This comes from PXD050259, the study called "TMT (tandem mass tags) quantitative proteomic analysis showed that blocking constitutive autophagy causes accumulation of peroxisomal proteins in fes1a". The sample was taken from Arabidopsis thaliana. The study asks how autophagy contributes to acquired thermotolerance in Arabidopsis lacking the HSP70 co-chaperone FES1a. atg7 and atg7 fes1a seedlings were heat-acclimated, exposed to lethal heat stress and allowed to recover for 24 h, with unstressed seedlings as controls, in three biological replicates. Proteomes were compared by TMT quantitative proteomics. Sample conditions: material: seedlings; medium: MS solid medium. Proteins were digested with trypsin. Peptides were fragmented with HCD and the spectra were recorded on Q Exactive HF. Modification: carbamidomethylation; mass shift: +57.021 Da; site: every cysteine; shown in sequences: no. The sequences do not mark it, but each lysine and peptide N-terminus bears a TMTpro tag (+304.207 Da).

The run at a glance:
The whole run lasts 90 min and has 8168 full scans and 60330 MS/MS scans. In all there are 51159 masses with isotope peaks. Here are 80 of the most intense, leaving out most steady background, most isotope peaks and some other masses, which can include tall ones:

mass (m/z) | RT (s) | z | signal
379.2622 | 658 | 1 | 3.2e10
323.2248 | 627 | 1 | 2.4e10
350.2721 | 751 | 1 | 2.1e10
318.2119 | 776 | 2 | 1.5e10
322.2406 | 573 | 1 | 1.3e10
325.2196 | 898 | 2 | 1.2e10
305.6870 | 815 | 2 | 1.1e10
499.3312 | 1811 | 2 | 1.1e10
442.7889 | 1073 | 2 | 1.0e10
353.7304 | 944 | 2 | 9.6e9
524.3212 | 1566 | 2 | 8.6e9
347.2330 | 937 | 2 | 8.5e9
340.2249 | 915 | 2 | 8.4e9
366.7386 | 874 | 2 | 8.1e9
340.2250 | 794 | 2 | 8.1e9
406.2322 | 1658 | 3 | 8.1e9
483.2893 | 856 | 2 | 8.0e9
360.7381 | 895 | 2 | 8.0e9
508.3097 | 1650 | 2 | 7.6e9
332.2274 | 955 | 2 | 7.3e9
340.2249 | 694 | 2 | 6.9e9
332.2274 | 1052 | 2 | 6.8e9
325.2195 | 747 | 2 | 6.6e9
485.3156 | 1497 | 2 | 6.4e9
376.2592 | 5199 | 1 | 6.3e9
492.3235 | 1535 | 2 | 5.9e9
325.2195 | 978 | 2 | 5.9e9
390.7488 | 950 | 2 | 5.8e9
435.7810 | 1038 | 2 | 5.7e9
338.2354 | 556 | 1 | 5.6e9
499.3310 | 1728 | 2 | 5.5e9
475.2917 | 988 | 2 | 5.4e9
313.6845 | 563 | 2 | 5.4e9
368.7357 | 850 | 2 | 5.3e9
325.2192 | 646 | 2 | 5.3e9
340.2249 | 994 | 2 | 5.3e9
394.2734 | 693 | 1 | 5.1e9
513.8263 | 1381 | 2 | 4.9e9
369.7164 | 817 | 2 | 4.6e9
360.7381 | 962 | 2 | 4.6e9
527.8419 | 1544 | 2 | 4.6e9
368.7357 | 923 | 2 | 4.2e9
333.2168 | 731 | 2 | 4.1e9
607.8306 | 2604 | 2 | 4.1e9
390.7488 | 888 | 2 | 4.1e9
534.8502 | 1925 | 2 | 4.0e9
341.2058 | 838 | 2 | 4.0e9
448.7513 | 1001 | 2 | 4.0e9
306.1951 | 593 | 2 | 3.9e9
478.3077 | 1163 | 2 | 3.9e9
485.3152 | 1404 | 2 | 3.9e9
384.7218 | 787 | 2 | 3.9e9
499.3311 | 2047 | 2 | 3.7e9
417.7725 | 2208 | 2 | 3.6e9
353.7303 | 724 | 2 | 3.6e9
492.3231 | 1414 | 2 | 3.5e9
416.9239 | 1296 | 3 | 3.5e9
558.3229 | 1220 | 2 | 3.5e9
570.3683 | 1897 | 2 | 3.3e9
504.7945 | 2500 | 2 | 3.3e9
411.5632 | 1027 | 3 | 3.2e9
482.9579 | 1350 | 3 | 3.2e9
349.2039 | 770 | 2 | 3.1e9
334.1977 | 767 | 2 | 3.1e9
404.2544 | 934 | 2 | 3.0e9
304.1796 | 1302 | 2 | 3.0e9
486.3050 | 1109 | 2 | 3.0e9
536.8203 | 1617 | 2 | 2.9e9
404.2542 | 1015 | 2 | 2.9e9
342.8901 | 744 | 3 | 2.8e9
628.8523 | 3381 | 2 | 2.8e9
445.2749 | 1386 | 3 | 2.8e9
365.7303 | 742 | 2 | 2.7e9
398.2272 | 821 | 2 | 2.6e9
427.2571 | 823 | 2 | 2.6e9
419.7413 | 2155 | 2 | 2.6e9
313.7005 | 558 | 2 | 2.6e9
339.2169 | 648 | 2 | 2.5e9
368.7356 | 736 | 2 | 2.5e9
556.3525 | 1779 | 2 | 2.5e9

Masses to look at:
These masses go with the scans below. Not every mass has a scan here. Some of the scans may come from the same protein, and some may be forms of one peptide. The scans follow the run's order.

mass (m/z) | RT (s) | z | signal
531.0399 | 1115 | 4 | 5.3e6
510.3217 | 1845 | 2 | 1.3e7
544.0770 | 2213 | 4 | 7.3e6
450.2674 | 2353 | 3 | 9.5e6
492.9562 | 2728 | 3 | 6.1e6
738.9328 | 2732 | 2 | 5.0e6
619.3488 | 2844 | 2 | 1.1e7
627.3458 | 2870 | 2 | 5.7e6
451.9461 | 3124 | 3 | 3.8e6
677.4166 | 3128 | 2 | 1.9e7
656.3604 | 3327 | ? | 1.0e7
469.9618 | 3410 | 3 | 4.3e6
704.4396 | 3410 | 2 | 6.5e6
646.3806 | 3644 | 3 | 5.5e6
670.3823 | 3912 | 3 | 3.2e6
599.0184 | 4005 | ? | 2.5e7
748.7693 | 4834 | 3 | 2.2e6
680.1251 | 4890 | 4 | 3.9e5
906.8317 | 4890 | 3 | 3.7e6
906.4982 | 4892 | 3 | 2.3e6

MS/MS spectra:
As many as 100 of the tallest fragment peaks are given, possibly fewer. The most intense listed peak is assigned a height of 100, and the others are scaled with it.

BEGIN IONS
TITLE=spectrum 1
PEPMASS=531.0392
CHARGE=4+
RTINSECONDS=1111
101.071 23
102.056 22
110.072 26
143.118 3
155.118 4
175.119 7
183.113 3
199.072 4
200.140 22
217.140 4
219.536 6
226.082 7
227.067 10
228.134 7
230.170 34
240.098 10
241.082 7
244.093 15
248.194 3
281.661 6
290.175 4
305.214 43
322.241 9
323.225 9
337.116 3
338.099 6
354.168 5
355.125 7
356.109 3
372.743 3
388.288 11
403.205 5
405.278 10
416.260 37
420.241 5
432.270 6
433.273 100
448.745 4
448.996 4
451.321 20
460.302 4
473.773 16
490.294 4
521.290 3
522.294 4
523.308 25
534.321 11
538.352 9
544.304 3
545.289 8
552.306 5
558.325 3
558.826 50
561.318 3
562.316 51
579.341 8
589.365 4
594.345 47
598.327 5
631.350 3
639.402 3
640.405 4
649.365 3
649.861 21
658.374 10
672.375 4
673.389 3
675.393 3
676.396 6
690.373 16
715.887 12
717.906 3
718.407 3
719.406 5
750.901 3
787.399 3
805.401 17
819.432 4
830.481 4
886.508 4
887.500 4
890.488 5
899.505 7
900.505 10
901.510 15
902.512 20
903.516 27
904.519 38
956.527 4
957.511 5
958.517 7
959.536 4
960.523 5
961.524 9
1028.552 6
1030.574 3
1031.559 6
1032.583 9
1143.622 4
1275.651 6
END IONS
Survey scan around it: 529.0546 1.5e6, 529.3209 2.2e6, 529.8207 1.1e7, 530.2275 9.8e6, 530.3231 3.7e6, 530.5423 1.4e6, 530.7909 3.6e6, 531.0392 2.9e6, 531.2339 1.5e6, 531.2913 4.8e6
Sequences that fit:
* QEQDQAAVDSHRK selected as M+1 (0.90)
Fragment annotation: 101.071 [immonium Q], 102.056 [immonium E], 110.072 [immonium H], 244.093 [int. QD], 305.214 [whole tag], 372.743 [y3^2], 405.278 [a1], 416.260 [y4^2], 433.273 [b1], 451.321 [y1], 473.773 [y5^2], 523.308 [y6^2], 534.321 [a2], 544.304 [b2-H2O], 545.289 [b2-NH3], 558.826 [y7^2], 562.316 [b2], 594.345 [y8^2], 649.365 [y9-H2O^2], 649.861 [y9-NH3^2], 658.374 [y9^2], 690.373 [b3], 715.887 [y10^2], 805.401 [b4]

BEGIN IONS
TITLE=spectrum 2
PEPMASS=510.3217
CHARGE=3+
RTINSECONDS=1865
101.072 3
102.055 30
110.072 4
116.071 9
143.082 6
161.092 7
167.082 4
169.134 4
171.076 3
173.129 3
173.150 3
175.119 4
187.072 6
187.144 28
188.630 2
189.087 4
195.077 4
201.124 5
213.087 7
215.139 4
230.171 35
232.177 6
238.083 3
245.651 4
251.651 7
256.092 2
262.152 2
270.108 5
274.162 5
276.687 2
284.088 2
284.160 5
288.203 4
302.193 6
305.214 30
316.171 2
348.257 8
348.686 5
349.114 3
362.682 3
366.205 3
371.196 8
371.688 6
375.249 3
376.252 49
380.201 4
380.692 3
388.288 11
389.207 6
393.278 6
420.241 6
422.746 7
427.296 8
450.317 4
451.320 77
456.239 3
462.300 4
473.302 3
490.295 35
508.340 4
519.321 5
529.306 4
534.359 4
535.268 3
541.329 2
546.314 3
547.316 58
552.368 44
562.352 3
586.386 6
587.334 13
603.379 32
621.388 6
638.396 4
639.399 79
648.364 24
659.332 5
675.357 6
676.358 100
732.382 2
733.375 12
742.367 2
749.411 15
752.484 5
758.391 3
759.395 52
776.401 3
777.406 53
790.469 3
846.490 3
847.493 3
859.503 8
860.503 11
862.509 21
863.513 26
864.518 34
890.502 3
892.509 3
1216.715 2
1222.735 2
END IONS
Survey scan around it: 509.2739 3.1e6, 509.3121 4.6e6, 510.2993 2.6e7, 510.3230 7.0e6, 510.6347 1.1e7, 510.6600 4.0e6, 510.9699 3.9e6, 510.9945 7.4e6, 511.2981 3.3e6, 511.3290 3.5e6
Sequences that fit:
* NALIM[Oxidation]LTK selected as M+1 (0.90)
* ANLIM[Oxidation]LTK selected as M+1 (0.05)
The order of two neighbouring residues is in doubt.
Fragment annotation, assuming the first: 276.687 [y2^2], 305.214 [whole tag], 451.320 [y1], 462.300 [a2], 490.295 [b2], 534.359 [y2-H2O], 552.368 [y2], 603.379 [b3]

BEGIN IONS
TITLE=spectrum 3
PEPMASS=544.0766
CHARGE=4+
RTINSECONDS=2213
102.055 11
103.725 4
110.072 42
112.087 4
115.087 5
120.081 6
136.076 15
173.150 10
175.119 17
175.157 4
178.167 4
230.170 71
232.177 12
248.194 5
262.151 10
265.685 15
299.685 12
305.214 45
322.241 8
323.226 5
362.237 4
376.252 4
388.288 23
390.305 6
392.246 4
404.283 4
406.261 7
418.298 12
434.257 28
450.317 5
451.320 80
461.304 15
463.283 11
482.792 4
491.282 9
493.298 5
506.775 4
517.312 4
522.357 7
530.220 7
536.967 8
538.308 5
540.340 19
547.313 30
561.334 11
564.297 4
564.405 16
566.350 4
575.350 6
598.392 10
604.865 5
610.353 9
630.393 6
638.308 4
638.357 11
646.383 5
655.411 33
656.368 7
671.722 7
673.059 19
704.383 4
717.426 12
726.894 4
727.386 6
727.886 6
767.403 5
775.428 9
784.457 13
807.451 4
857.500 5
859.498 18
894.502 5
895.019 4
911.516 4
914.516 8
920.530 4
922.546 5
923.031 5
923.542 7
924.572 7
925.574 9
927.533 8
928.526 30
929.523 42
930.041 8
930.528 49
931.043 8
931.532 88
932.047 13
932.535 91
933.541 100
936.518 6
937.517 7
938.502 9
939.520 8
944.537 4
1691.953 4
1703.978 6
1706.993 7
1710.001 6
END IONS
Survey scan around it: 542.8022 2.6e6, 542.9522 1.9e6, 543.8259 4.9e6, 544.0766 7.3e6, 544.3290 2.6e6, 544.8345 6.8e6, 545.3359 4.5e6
Sequences that fit:
* IKNDEREDLK selected as M+1 (0.70)
Fragment annotation: 102.055 [immonium E], 112.087 [immonium R-NH3], 305.214 [whole tag], 390.305 [a1], 418.298 [b1], 451.320 [y1], 482.792 [y5^2], 536.967 [b8^3], 538.308 [y6-H2O^2], 540.340 [b4^2], 547.313 [y6^2], 564.405 [y2], 604.865 [b5^2]

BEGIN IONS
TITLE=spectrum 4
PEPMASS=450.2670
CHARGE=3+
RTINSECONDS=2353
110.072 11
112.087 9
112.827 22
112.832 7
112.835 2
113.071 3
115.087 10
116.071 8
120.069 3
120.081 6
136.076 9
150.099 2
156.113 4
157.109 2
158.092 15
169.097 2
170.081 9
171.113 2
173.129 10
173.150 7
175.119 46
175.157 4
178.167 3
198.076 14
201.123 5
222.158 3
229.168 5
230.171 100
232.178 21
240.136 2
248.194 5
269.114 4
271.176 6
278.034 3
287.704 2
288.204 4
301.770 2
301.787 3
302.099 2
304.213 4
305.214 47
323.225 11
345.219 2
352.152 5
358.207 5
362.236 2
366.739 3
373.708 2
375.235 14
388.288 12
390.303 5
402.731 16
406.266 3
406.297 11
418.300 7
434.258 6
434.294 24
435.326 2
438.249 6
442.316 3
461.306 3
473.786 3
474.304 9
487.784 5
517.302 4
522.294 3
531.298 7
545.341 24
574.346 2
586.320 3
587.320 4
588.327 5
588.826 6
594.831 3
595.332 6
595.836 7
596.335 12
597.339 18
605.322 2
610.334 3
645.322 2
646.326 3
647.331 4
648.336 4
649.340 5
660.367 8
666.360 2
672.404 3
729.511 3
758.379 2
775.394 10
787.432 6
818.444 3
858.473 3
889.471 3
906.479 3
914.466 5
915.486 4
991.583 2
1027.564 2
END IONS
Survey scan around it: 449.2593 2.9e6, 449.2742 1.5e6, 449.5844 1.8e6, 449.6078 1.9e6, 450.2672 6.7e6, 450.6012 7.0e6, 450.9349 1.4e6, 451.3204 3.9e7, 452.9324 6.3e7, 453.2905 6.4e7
Sequences that fit:
* LRDDAVSLR (0.99)
Fragment annotation: 112.087 [immonium R-NH3], 157.109 [y1-H2O], 158.092 [y1-NH3], 175.119 [y1], 271.176 [y2-NH3], 287.704 [b2^2], 288.204 [y2], 302.099 [int. DDA], 305.214 [whole tag], 345.219 [b3^2], 358.207 [y3-NH3], 375.235 [y3], 390.303 [a1], 402.731 [b4^2], 418.300 [b1], 438.249 [b5^2], 474.304 [y4], 487.784 [b6^2], 522.294 [b7-H2O^2], 531.298 [b7^2], 545.341 [y5], 660.367 [y6], 672.404 [b3-NH3], 775.394 [y7], 787.432 [b4-NH3], 858.473 [b5-NH3], 914.466 [y8-NH3]

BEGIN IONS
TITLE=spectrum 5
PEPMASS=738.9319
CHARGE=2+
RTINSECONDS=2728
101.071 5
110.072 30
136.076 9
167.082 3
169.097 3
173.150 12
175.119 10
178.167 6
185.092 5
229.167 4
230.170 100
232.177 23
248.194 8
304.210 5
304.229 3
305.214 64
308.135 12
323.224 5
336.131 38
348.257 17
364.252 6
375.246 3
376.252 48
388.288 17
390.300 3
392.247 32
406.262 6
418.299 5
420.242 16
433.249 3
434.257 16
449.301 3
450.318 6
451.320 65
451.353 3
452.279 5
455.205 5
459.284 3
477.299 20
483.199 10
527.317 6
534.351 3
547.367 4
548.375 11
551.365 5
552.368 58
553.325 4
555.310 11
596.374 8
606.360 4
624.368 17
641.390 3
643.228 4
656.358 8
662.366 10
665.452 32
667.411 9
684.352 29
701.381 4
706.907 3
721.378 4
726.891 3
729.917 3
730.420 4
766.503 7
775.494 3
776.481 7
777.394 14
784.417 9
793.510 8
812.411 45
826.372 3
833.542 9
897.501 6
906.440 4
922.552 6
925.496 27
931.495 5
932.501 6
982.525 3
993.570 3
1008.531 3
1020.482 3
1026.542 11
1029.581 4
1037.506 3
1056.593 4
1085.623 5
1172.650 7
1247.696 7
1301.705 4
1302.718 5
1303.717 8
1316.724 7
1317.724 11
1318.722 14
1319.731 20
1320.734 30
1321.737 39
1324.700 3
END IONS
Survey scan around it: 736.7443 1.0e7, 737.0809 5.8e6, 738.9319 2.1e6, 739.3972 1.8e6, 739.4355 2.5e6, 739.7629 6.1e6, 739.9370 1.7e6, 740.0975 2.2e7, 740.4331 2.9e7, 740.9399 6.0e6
Sequences that fit:
* SYEQLTK (0.99)
Fragment annotation: 101.071 [immonium Q], 136.076 [immonium Y], 305.214 [whole tag], 364.252 [a1], 392.247 [b1], 451.320 [y1], 527.317 [a2], 552.368 [y2], 555.310 [b2], 656.358 [a3], 665.452 [y3], 684.352 [b3], 730.420 [precursor-NH3^2], 775.494 [y4-H2O], 776.481 [y4-NH3], 784.417 [a4], 793.510 [y4], 812.411 [b4], 897.501 [a5], 922.552 [y5], 925.496 [b5], 1008.531 [b6-H2O], 1026.542 [b6], 1085.623 [y6]

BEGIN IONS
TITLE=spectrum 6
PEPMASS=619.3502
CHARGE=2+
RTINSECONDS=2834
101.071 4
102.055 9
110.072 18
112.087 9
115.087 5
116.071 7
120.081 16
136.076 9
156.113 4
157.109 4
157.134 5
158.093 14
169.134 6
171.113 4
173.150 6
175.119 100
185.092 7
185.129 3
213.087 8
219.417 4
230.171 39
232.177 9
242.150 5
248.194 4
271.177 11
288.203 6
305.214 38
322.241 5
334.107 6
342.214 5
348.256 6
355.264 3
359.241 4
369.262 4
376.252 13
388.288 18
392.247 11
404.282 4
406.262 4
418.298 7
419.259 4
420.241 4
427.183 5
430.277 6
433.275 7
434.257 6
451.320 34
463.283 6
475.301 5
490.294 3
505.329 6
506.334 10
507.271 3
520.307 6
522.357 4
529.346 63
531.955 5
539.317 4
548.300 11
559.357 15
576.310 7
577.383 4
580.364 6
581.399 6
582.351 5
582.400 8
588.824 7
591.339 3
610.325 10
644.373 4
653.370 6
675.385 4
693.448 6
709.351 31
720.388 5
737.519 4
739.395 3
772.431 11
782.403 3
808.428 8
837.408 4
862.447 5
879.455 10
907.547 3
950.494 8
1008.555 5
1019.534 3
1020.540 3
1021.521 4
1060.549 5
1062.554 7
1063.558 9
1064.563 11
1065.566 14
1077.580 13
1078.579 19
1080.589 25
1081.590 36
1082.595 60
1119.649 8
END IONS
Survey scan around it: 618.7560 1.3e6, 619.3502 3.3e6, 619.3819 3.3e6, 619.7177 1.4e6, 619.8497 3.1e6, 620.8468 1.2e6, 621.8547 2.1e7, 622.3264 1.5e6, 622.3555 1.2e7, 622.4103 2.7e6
Sequences that fit:
* ASMDVAAIR (0.99)
Fragment annotation: 112.087 [immonium R-NH3], 157.109 [y1-H2O], 158.093 [y1-NH3], 175.119 [y1], 242.150 [int. VAA], 271.177 [y2-NH3], 288.203 [y2], 305.214 [whole tag], 334.107 [int. SMD], 342.214 [y3-NH3], 348.256 [a1], 359.241 [y3], 376.252 [b1], 430.277 [y4], 463.283 [b2], 529.346 [y5], 576.310 [b3-H2O], 644.373 [y6], 709.351 [b4], 862.447 [y8], 879.455 [b6], 950.494 [b7]

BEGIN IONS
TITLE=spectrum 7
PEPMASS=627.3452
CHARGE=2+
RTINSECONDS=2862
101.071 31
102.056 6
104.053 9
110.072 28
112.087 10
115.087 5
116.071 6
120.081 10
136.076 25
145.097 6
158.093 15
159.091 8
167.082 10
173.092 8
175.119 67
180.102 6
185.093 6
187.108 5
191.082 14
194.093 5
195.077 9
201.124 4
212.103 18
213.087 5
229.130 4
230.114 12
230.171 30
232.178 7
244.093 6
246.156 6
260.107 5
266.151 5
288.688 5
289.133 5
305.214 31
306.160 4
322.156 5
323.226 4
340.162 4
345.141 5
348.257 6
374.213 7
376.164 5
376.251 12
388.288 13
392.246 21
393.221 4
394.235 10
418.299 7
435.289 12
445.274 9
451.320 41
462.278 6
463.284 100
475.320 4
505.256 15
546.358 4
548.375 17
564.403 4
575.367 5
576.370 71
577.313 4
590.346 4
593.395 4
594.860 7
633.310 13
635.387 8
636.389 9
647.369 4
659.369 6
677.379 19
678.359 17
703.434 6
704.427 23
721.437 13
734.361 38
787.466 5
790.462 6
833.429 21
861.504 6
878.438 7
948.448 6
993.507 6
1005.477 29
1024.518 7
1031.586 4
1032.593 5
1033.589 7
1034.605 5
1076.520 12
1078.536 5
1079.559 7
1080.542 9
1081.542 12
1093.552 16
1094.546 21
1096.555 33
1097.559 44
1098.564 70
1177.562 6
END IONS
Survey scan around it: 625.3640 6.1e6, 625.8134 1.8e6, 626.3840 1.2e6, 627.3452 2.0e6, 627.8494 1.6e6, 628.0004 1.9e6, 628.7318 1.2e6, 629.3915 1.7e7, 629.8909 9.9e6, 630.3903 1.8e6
Sequences that fit:
* AAETLASMR (0.90)
Fragment annotation: 102.056 [immonium E], 104.053 [immonium M], 112.087 [immonium R-NH3], 158.093 [y1-NH3], 175.119 [y1], 289.133 [y2-NH3], 305.214 [whole tag], 306.160 [y2], 348.257 [a1], 376.164 [y3-NH3], 376.251 [b1], 577.313 [y5], 659.369 [b4-H2O], 677.379 [b4], 678.359 [y6], 790.462 [b5], 861.504 [b6], 878.438 [y8]

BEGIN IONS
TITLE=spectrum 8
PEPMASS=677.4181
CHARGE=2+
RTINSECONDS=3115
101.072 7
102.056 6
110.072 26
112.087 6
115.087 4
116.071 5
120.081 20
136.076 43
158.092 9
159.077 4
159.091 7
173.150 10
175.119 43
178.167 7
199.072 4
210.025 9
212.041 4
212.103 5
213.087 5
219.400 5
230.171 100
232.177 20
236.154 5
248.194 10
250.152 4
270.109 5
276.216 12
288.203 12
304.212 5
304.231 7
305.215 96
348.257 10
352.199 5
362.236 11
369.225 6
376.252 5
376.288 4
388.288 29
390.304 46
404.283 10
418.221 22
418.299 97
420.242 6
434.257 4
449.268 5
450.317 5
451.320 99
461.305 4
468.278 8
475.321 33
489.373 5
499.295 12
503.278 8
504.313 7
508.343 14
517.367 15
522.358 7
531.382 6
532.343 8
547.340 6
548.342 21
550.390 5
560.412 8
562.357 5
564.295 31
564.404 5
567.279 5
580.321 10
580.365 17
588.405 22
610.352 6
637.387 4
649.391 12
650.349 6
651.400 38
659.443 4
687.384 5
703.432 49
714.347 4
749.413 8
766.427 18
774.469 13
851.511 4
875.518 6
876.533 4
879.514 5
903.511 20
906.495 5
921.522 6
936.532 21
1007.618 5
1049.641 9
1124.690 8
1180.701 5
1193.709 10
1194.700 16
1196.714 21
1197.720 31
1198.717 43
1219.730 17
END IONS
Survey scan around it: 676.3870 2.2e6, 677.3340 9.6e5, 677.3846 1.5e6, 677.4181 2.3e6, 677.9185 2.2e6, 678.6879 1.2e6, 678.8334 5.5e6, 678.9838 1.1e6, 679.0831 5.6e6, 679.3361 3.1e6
Sequences that fit:
* LGLDAEK (0.99)
Fragment annotation: 102.056 [immonium E], 305.215 [whole tag], 390.304 [a1], 418.299 [b1], 451.320 [y1], 475.321 [b2], 560.412 [a3], 562.357 [y2-H2O], 580.365 [y2], 588.405 [b3], 651.400 [y3], 703.432 [b4], 766.427 [y4], 774.469 [b5], 875.518 [a6], 879.514 [y5], 903.511 [b6], 936.532 [y6]

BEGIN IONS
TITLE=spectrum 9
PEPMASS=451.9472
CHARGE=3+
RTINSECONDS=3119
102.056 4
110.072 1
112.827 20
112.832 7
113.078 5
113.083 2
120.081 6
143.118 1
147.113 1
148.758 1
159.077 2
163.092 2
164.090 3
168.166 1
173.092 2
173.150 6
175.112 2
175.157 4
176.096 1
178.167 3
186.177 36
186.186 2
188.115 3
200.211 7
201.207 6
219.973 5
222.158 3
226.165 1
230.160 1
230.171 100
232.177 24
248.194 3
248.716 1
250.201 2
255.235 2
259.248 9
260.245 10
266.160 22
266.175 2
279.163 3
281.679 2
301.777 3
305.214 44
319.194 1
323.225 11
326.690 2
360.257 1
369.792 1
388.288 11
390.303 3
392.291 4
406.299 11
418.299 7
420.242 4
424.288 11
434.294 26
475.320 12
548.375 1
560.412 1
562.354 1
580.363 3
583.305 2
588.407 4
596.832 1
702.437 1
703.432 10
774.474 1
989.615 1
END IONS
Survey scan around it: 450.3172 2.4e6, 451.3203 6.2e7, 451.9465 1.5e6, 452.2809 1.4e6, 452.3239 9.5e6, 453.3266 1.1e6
The same neutral mass as scan 8, at another charge and at about the same time. Recurring here: scan 8's b1, b2, b3, b4, b5 and y2.
Sequences that fit:
* LGLDAEK (0.90)
Fragment annotation: 102.056 [immonium E], 226.165 [y1^2], 281.679 [y2-H2O^2], 305.214 [whole tag], 390.303 [a1], 418.299 [b1], 434.294 [y1-NH3], 475.320 [b2], 560.412 [a3], 562.354 [y2-H2O], 580.363 [y2], 588.407 [b3], 703.432 [b4], 774.474 [b5]

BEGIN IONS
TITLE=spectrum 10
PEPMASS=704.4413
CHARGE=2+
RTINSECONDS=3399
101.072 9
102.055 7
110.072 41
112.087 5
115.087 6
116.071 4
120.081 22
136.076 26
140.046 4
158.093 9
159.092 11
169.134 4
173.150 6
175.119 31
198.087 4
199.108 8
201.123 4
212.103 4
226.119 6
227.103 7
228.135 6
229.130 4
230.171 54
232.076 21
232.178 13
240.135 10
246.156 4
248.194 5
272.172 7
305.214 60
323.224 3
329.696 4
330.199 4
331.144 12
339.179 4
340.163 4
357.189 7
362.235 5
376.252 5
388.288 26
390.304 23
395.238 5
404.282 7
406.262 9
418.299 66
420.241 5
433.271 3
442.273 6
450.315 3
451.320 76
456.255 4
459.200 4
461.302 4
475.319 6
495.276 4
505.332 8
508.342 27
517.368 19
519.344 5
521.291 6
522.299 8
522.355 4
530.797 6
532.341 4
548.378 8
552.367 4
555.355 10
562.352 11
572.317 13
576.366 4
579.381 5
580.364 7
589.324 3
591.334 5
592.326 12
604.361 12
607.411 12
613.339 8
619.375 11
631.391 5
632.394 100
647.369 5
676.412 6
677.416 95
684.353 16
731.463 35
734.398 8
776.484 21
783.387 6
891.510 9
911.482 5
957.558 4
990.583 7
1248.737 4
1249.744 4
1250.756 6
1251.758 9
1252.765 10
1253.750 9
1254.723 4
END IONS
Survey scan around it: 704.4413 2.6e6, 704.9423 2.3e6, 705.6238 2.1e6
Sequences that fit:
* LVDVPEK (0.99)
Fragment annotation: 102.055 [immonium E], 305.214 [whole tag], 390.304 [a1], 418.299 [b1], 451.320 [y1], 517.368 [b2], 562.352 [y2-H2O], 580.364 [y2], 632.394 [b3], 677.416 [y3], 731.463 [b4], 776.484 [y4], 891.510 [y5], 957.558 [b6], 990.583 [y6]

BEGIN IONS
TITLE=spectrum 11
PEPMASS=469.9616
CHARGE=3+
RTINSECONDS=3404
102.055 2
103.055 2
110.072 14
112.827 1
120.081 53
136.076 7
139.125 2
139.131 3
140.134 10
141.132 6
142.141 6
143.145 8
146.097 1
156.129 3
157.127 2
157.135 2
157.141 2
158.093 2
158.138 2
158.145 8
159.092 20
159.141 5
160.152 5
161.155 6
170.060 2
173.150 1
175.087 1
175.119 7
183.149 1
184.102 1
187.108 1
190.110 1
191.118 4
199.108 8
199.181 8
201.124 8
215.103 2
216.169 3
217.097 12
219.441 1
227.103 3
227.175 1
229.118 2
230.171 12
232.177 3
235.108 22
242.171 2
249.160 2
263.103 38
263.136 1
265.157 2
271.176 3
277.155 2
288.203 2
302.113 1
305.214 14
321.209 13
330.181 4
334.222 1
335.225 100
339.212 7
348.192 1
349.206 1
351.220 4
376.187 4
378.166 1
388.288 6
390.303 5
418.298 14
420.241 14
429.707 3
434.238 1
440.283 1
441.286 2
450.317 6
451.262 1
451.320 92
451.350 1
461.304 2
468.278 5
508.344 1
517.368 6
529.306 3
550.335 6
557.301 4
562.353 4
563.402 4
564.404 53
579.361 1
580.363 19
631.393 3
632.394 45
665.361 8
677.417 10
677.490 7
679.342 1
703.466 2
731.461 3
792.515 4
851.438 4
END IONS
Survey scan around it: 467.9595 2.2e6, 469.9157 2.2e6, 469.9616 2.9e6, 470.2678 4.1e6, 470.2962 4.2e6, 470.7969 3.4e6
The same neutral mass as scan 10, at another charge and at about the same time. Shared peaks include that scan's b1, b2, b3, b4, y1, y2 and y3.
Sequences that fit:
* LVDVPEK (0.95)
Fragment annotation: 102.055 [immonium E], 305.214 [whole tag], 339.212 [y3^2], 390.303 [a1], 418.298 [b1], 451.320 [y1], 517.368 [b2], 562.353 [y2-H2O], 580.363 [y2], 632.394 [b3], 677.417 [y3], 703.466 [a4], 731.461 [b4]

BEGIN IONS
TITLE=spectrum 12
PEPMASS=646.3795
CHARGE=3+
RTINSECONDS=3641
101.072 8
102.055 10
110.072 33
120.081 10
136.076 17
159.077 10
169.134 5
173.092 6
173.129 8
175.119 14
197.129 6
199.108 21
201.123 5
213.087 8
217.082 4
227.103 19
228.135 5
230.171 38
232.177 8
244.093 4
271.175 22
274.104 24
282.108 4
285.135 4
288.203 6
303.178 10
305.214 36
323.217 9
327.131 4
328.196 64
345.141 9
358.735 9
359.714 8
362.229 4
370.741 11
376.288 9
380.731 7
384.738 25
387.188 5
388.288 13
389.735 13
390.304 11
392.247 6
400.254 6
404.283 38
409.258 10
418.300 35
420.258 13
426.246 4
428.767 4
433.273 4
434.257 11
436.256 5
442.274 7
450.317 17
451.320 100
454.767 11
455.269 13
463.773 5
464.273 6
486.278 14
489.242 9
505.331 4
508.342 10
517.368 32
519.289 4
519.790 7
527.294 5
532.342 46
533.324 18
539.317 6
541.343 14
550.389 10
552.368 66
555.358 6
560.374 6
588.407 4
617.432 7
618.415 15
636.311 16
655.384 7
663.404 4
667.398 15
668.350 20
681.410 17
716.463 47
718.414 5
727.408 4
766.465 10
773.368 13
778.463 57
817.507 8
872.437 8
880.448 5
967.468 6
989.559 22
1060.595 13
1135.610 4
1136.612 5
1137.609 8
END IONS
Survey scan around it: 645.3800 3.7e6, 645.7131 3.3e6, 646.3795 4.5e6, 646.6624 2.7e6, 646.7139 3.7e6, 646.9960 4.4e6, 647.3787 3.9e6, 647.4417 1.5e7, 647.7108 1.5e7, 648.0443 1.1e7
Sequences that fit:
* LNLATGDAVPETK (0.99)
Fragment annotation: 102.055 [immonium E], 244.093 [int. GDA], 274.104 [int. TGD], 305.214 [whole tag], 345.141 [int. ATGD], 380.731 [y4-H2O^2], 389.735 [y4^2], 390.304 [a1], 418.300 [b1], 451.320 [y1], 532.342 [b2], 552.368 [y2], 617.432 [a3], 663.404 [y3-H2O], 681.410 [y3], 716.463 [b4], 778.463 [y4], 817.507 [b5], 989.559 [b7], 1060.595 [b8]

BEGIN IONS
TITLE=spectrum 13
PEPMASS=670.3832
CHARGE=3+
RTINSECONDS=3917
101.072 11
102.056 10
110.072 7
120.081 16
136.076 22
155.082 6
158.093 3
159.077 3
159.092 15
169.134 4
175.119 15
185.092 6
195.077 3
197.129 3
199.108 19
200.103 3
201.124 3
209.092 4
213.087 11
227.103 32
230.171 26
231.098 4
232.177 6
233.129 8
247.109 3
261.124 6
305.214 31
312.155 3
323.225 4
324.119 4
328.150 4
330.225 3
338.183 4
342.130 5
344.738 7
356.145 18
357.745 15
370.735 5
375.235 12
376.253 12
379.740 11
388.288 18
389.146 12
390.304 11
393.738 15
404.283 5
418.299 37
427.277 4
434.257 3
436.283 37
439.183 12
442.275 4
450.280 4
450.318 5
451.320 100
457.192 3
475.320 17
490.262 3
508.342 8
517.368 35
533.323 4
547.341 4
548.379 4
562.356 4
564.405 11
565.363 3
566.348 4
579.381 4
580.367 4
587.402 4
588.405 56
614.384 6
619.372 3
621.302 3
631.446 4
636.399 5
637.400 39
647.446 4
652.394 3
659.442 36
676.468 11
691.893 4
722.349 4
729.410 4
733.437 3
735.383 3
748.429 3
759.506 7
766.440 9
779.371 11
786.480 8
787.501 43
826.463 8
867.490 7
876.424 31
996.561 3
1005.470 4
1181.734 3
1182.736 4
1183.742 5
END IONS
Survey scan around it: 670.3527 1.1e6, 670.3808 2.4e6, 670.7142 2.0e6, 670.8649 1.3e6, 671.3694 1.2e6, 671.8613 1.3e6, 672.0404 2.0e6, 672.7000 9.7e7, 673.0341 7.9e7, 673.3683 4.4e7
Sequences that fit:
* LVAAQPEETEWK (0.90)
Fragment annotation: 101.072 [immonium Q], 102.056 [immonium E], 159.092 [immonium W], 305.214 [whole tag], 356.145 [int. PEE], 390.304 [a1], 418.299 [b1], 451.320 [y1], 457.192 [int. PEET], 490.262 [y5-NH3^2], 517.368 [b2], 588.405 [b3], 631.446 [a4], 637.400 [y2], 659.442 [b4], 748.429 [y3-H2O], 759.506 [a5], 766.440 [y3], 787.501 [b5], 867.490 [y4], 996.561 [b7-NH3]

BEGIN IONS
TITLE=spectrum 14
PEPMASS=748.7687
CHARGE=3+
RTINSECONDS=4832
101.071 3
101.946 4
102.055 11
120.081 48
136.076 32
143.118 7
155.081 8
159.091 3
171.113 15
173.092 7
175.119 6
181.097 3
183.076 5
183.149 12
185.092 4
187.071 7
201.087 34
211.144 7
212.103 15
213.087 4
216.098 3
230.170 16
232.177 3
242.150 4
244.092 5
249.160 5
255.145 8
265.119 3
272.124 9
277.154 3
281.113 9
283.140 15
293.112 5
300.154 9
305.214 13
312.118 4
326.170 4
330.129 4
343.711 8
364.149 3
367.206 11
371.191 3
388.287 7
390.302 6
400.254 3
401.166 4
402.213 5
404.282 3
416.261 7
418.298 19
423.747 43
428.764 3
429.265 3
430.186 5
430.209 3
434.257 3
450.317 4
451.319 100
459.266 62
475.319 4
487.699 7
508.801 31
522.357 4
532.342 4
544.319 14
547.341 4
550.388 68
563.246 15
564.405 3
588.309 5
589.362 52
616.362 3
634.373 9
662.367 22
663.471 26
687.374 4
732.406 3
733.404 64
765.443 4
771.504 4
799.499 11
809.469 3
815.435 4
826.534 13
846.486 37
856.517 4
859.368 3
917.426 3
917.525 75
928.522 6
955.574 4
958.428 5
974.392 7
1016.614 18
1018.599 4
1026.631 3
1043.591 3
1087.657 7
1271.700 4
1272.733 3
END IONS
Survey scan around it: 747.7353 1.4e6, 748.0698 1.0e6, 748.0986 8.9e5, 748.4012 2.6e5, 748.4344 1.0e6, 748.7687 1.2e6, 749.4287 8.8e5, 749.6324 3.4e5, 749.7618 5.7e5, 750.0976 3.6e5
Sequences that fit:
* LEDALAVAEAEYLVK selected as M+2 (0.99)
Fragment annotation: 102.055 [immonium E], 136.076 [immonium Y], 143.118 [int. AV-CO], 171.113 [int. AV], 173.092 [int. AE-CO], 183.076 [int. AE-H2O], 187.071 [int. DA], 201.087 [int. AE], 242.150 [int. AVA], 249.160 [int. YL-CO], 265.119 [int. EY-CO], 272.124 [int. AEA], 277.154 [int. YL], 293.112 [int. EY], 300.154 [int. DAL], 305.214 [whole tag], 312.118 [int. EAE-H2O], 330.129 [int. EAE], 364.149 [int. AEY], 371.191 [int. DALA], 390.302 [a1], 401.166 [int. AEAE], 418.298 [b1], 451.319 [y1], 547.341 [b2], 550.388 [y2], 634.373 [a3], 662.367 [b3], 663.471 [y3], 733.404 [b4], 826.534 [y4], 846.486 [b5], 917.525 [b6], 955.574 [y5]

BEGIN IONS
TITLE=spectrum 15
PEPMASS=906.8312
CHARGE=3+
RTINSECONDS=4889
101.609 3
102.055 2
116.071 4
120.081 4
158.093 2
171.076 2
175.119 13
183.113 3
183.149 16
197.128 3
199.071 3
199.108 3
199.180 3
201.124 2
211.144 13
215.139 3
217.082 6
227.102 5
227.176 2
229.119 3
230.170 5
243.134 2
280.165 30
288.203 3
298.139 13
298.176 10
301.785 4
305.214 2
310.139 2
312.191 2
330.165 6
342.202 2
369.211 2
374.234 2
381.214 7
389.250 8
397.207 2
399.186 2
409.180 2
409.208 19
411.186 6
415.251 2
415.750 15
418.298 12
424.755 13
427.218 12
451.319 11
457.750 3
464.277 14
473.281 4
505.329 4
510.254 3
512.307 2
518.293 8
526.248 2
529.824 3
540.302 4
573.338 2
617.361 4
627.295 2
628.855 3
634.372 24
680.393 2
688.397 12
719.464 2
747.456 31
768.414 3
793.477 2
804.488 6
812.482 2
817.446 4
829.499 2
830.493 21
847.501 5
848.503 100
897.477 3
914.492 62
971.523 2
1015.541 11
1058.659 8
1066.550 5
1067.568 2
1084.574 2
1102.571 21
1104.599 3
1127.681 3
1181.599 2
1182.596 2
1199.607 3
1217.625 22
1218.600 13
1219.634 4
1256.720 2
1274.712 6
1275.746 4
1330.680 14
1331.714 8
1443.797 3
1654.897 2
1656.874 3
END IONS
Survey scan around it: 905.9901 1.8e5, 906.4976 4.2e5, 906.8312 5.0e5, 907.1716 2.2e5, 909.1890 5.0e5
Sequences that fit:
* LSEITPLSELLDSTPEAVETLR selected as M+1 (0.99)
Fragment annotation: 102.055 [immonium E], 158.093 [y1-NH3], 175.119 [y1], 183.113 [int. LS-H2O], 183.149 [int. PL-CO], 197.128 [int. IT-H2O], 199.071 [int. SE-H2O], 199.108 [int. TP], 199.180 [int. LL-CO], 201.124 [int. LS], 211.144 [int. PL], 215.139 [int. IT], 217.082 [int. SE], 227.102 [int. PE], 227.176 [int. LL], 229.119 [int. LD], 243.134 [int. EI], 280.165 [int. PLS-H2O], 288.203 [y2], 298.139 [int. PEA], 298.176 [int. PLS], 305.214 [whole tag], 312.191 [int. ITP], 330.165 [int. SEI], 342.202 [int. LLD], 389.250 [y3], 397.207 [int. PEAV], 399.186 [int. TPEA], 418.298 [b1], 427.218 [int. PLSE], 457.750 [y8^2], 505.329 [b2], 518.293 [y4], 526.248 [int. PEAVE], 540.302 [int. PLSEL], 617.361 [y5], 627.295 [int. PEAVET], 634.372 [b3], 688.397 [y6], 719.464 [a4], 747.456 [b4], 817.446 [y7], 830.493 [b5-H2O], 848.503 [b5], 914.492 [y8], 1015.541 [y9], 1102.571 [y10], 1274.712 [b9], 1330.680 [y12]

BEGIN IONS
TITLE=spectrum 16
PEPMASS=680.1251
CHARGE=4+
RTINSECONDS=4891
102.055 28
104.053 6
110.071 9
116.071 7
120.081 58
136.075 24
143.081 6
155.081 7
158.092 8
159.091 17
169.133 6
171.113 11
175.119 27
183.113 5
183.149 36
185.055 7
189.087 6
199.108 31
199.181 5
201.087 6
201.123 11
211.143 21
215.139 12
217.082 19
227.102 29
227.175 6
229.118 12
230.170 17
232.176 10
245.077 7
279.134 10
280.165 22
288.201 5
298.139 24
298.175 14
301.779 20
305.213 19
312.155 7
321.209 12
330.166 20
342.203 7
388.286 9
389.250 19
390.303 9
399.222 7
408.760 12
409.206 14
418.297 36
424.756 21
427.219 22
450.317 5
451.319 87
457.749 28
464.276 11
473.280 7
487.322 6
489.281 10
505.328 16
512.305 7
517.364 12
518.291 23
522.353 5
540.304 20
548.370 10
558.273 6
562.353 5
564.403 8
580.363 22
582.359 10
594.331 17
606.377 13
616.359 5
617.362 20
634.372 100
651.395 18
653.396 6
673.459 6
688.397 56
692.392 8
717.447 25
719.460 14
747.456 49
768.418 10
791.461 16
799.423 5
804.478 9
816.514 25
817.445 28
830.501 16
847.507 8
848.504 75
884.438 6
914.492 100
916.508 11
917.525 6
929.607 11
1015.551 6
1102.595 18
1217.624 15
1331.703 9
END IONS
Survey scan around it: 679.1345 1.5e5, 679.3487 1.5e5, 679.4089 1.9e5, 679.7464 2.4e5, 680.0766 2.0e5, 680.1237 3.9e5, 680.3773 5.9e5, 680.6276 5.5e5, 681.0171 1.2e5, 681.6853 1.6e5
Sequences that fit:
* LSEITPLSELLDSTPEAVETLR (0.99)
Fragment annotation: 102.055 [immonium E], 158.092 [y1-NH3], 175.119 [y1], 280.165 [int. PLS-H2O], 288.201 [y2], 298.139 [int. PEA], 298.175 [int. PLS], 305.213 [whole tag], 312.155 [int. SEI-H2O], 330.166 [int. SEI], 342.203 [int. LLD], 389.250 [y3], 390.303 [a1], 399.222 [int. TPLS], 418.297 [b1], 427.219 [int. PLSE], 457.749 [y8^2], 487.322 [b2-H2O], 505.328 [b2], 518.291 [y4], 540.304 [int. PLSEL], 606.377 [a3], 616.359 [b3-H2O], 617.362 [y5], 634.372 [b3], 688.397 [y6], 719.460 [a4], 747.456 [b4], 799.423 [y7-H2O], 817.445 [y7], 830.501 [b5-H2O], 848.504 [b5], 914.492 [y8]

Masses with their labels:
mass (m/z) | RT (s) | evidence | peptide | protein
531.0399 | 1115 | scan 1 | QEQDQAAVDSHRK selected as M+1 | PED1
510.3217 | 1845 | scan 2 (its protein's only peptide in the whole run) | NALIM[Oxidation]LTK selected as M+1 | THO2 (rests on one peptide)
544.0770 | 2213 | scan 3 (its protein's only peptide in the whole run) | IKNDEREDLK selected as M+1 (uncertain) | THO2, if the peptide is right (rests on one peptide)
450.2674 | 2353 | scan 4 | LRDDAVSLR | COG7
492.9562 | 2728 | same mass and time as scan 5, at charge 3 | SYEQLTK | SG1
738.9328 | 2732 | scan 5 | SYEQLTK | SG1
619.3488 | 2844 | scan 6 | ASMDVAAIR | COG7
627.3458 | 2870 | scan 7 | AAETLASMR | COG7
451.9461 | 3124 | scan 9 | LGLDAEK | KAT1
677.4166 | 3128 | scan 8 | LGLDAEK | KAT1
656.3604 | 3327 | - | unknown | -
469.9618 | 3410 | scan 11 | LVDVPEK | COG7
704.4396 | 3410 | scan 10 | LVDVPEK | COG7
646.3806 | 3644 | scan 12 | LNLATGDAVPETK | COG7
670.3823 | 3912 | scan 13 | LVAAQPEETEWK | SG1
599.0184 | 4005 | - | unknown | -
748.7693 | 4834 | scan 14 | LEDALAVAEAEYLVK selected as M+2 | SG1
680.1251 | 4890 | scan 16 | LSEITPLSELLDSTPEAVETLR | SG1
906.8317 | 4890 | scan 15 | LSEITPLSELLDSTPEAVETLR selected as M+1 | SG1
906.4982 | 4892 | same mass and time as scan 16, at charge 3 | LSEITPLSELLDSTPEAVETLR | SG1

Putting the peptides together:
- Scans 4, 6, 7, 10, 11 and 12: 5 peptides of Conserved oligomeric Golgi complex subunit 7 (COG7, Q9FGN0). These scans cover residues 75-83, 149-157, 325-337 and 607-622 of its 836 residues.
- Scans 5, 13, 14, 15 and 16: 4 peptides of protein SLOW GREEN 1, chloroplastic (SG1, Q9LS48). These scans cover residues 101-122, 144-155, 209-223 and 248-254 of its 316 residues.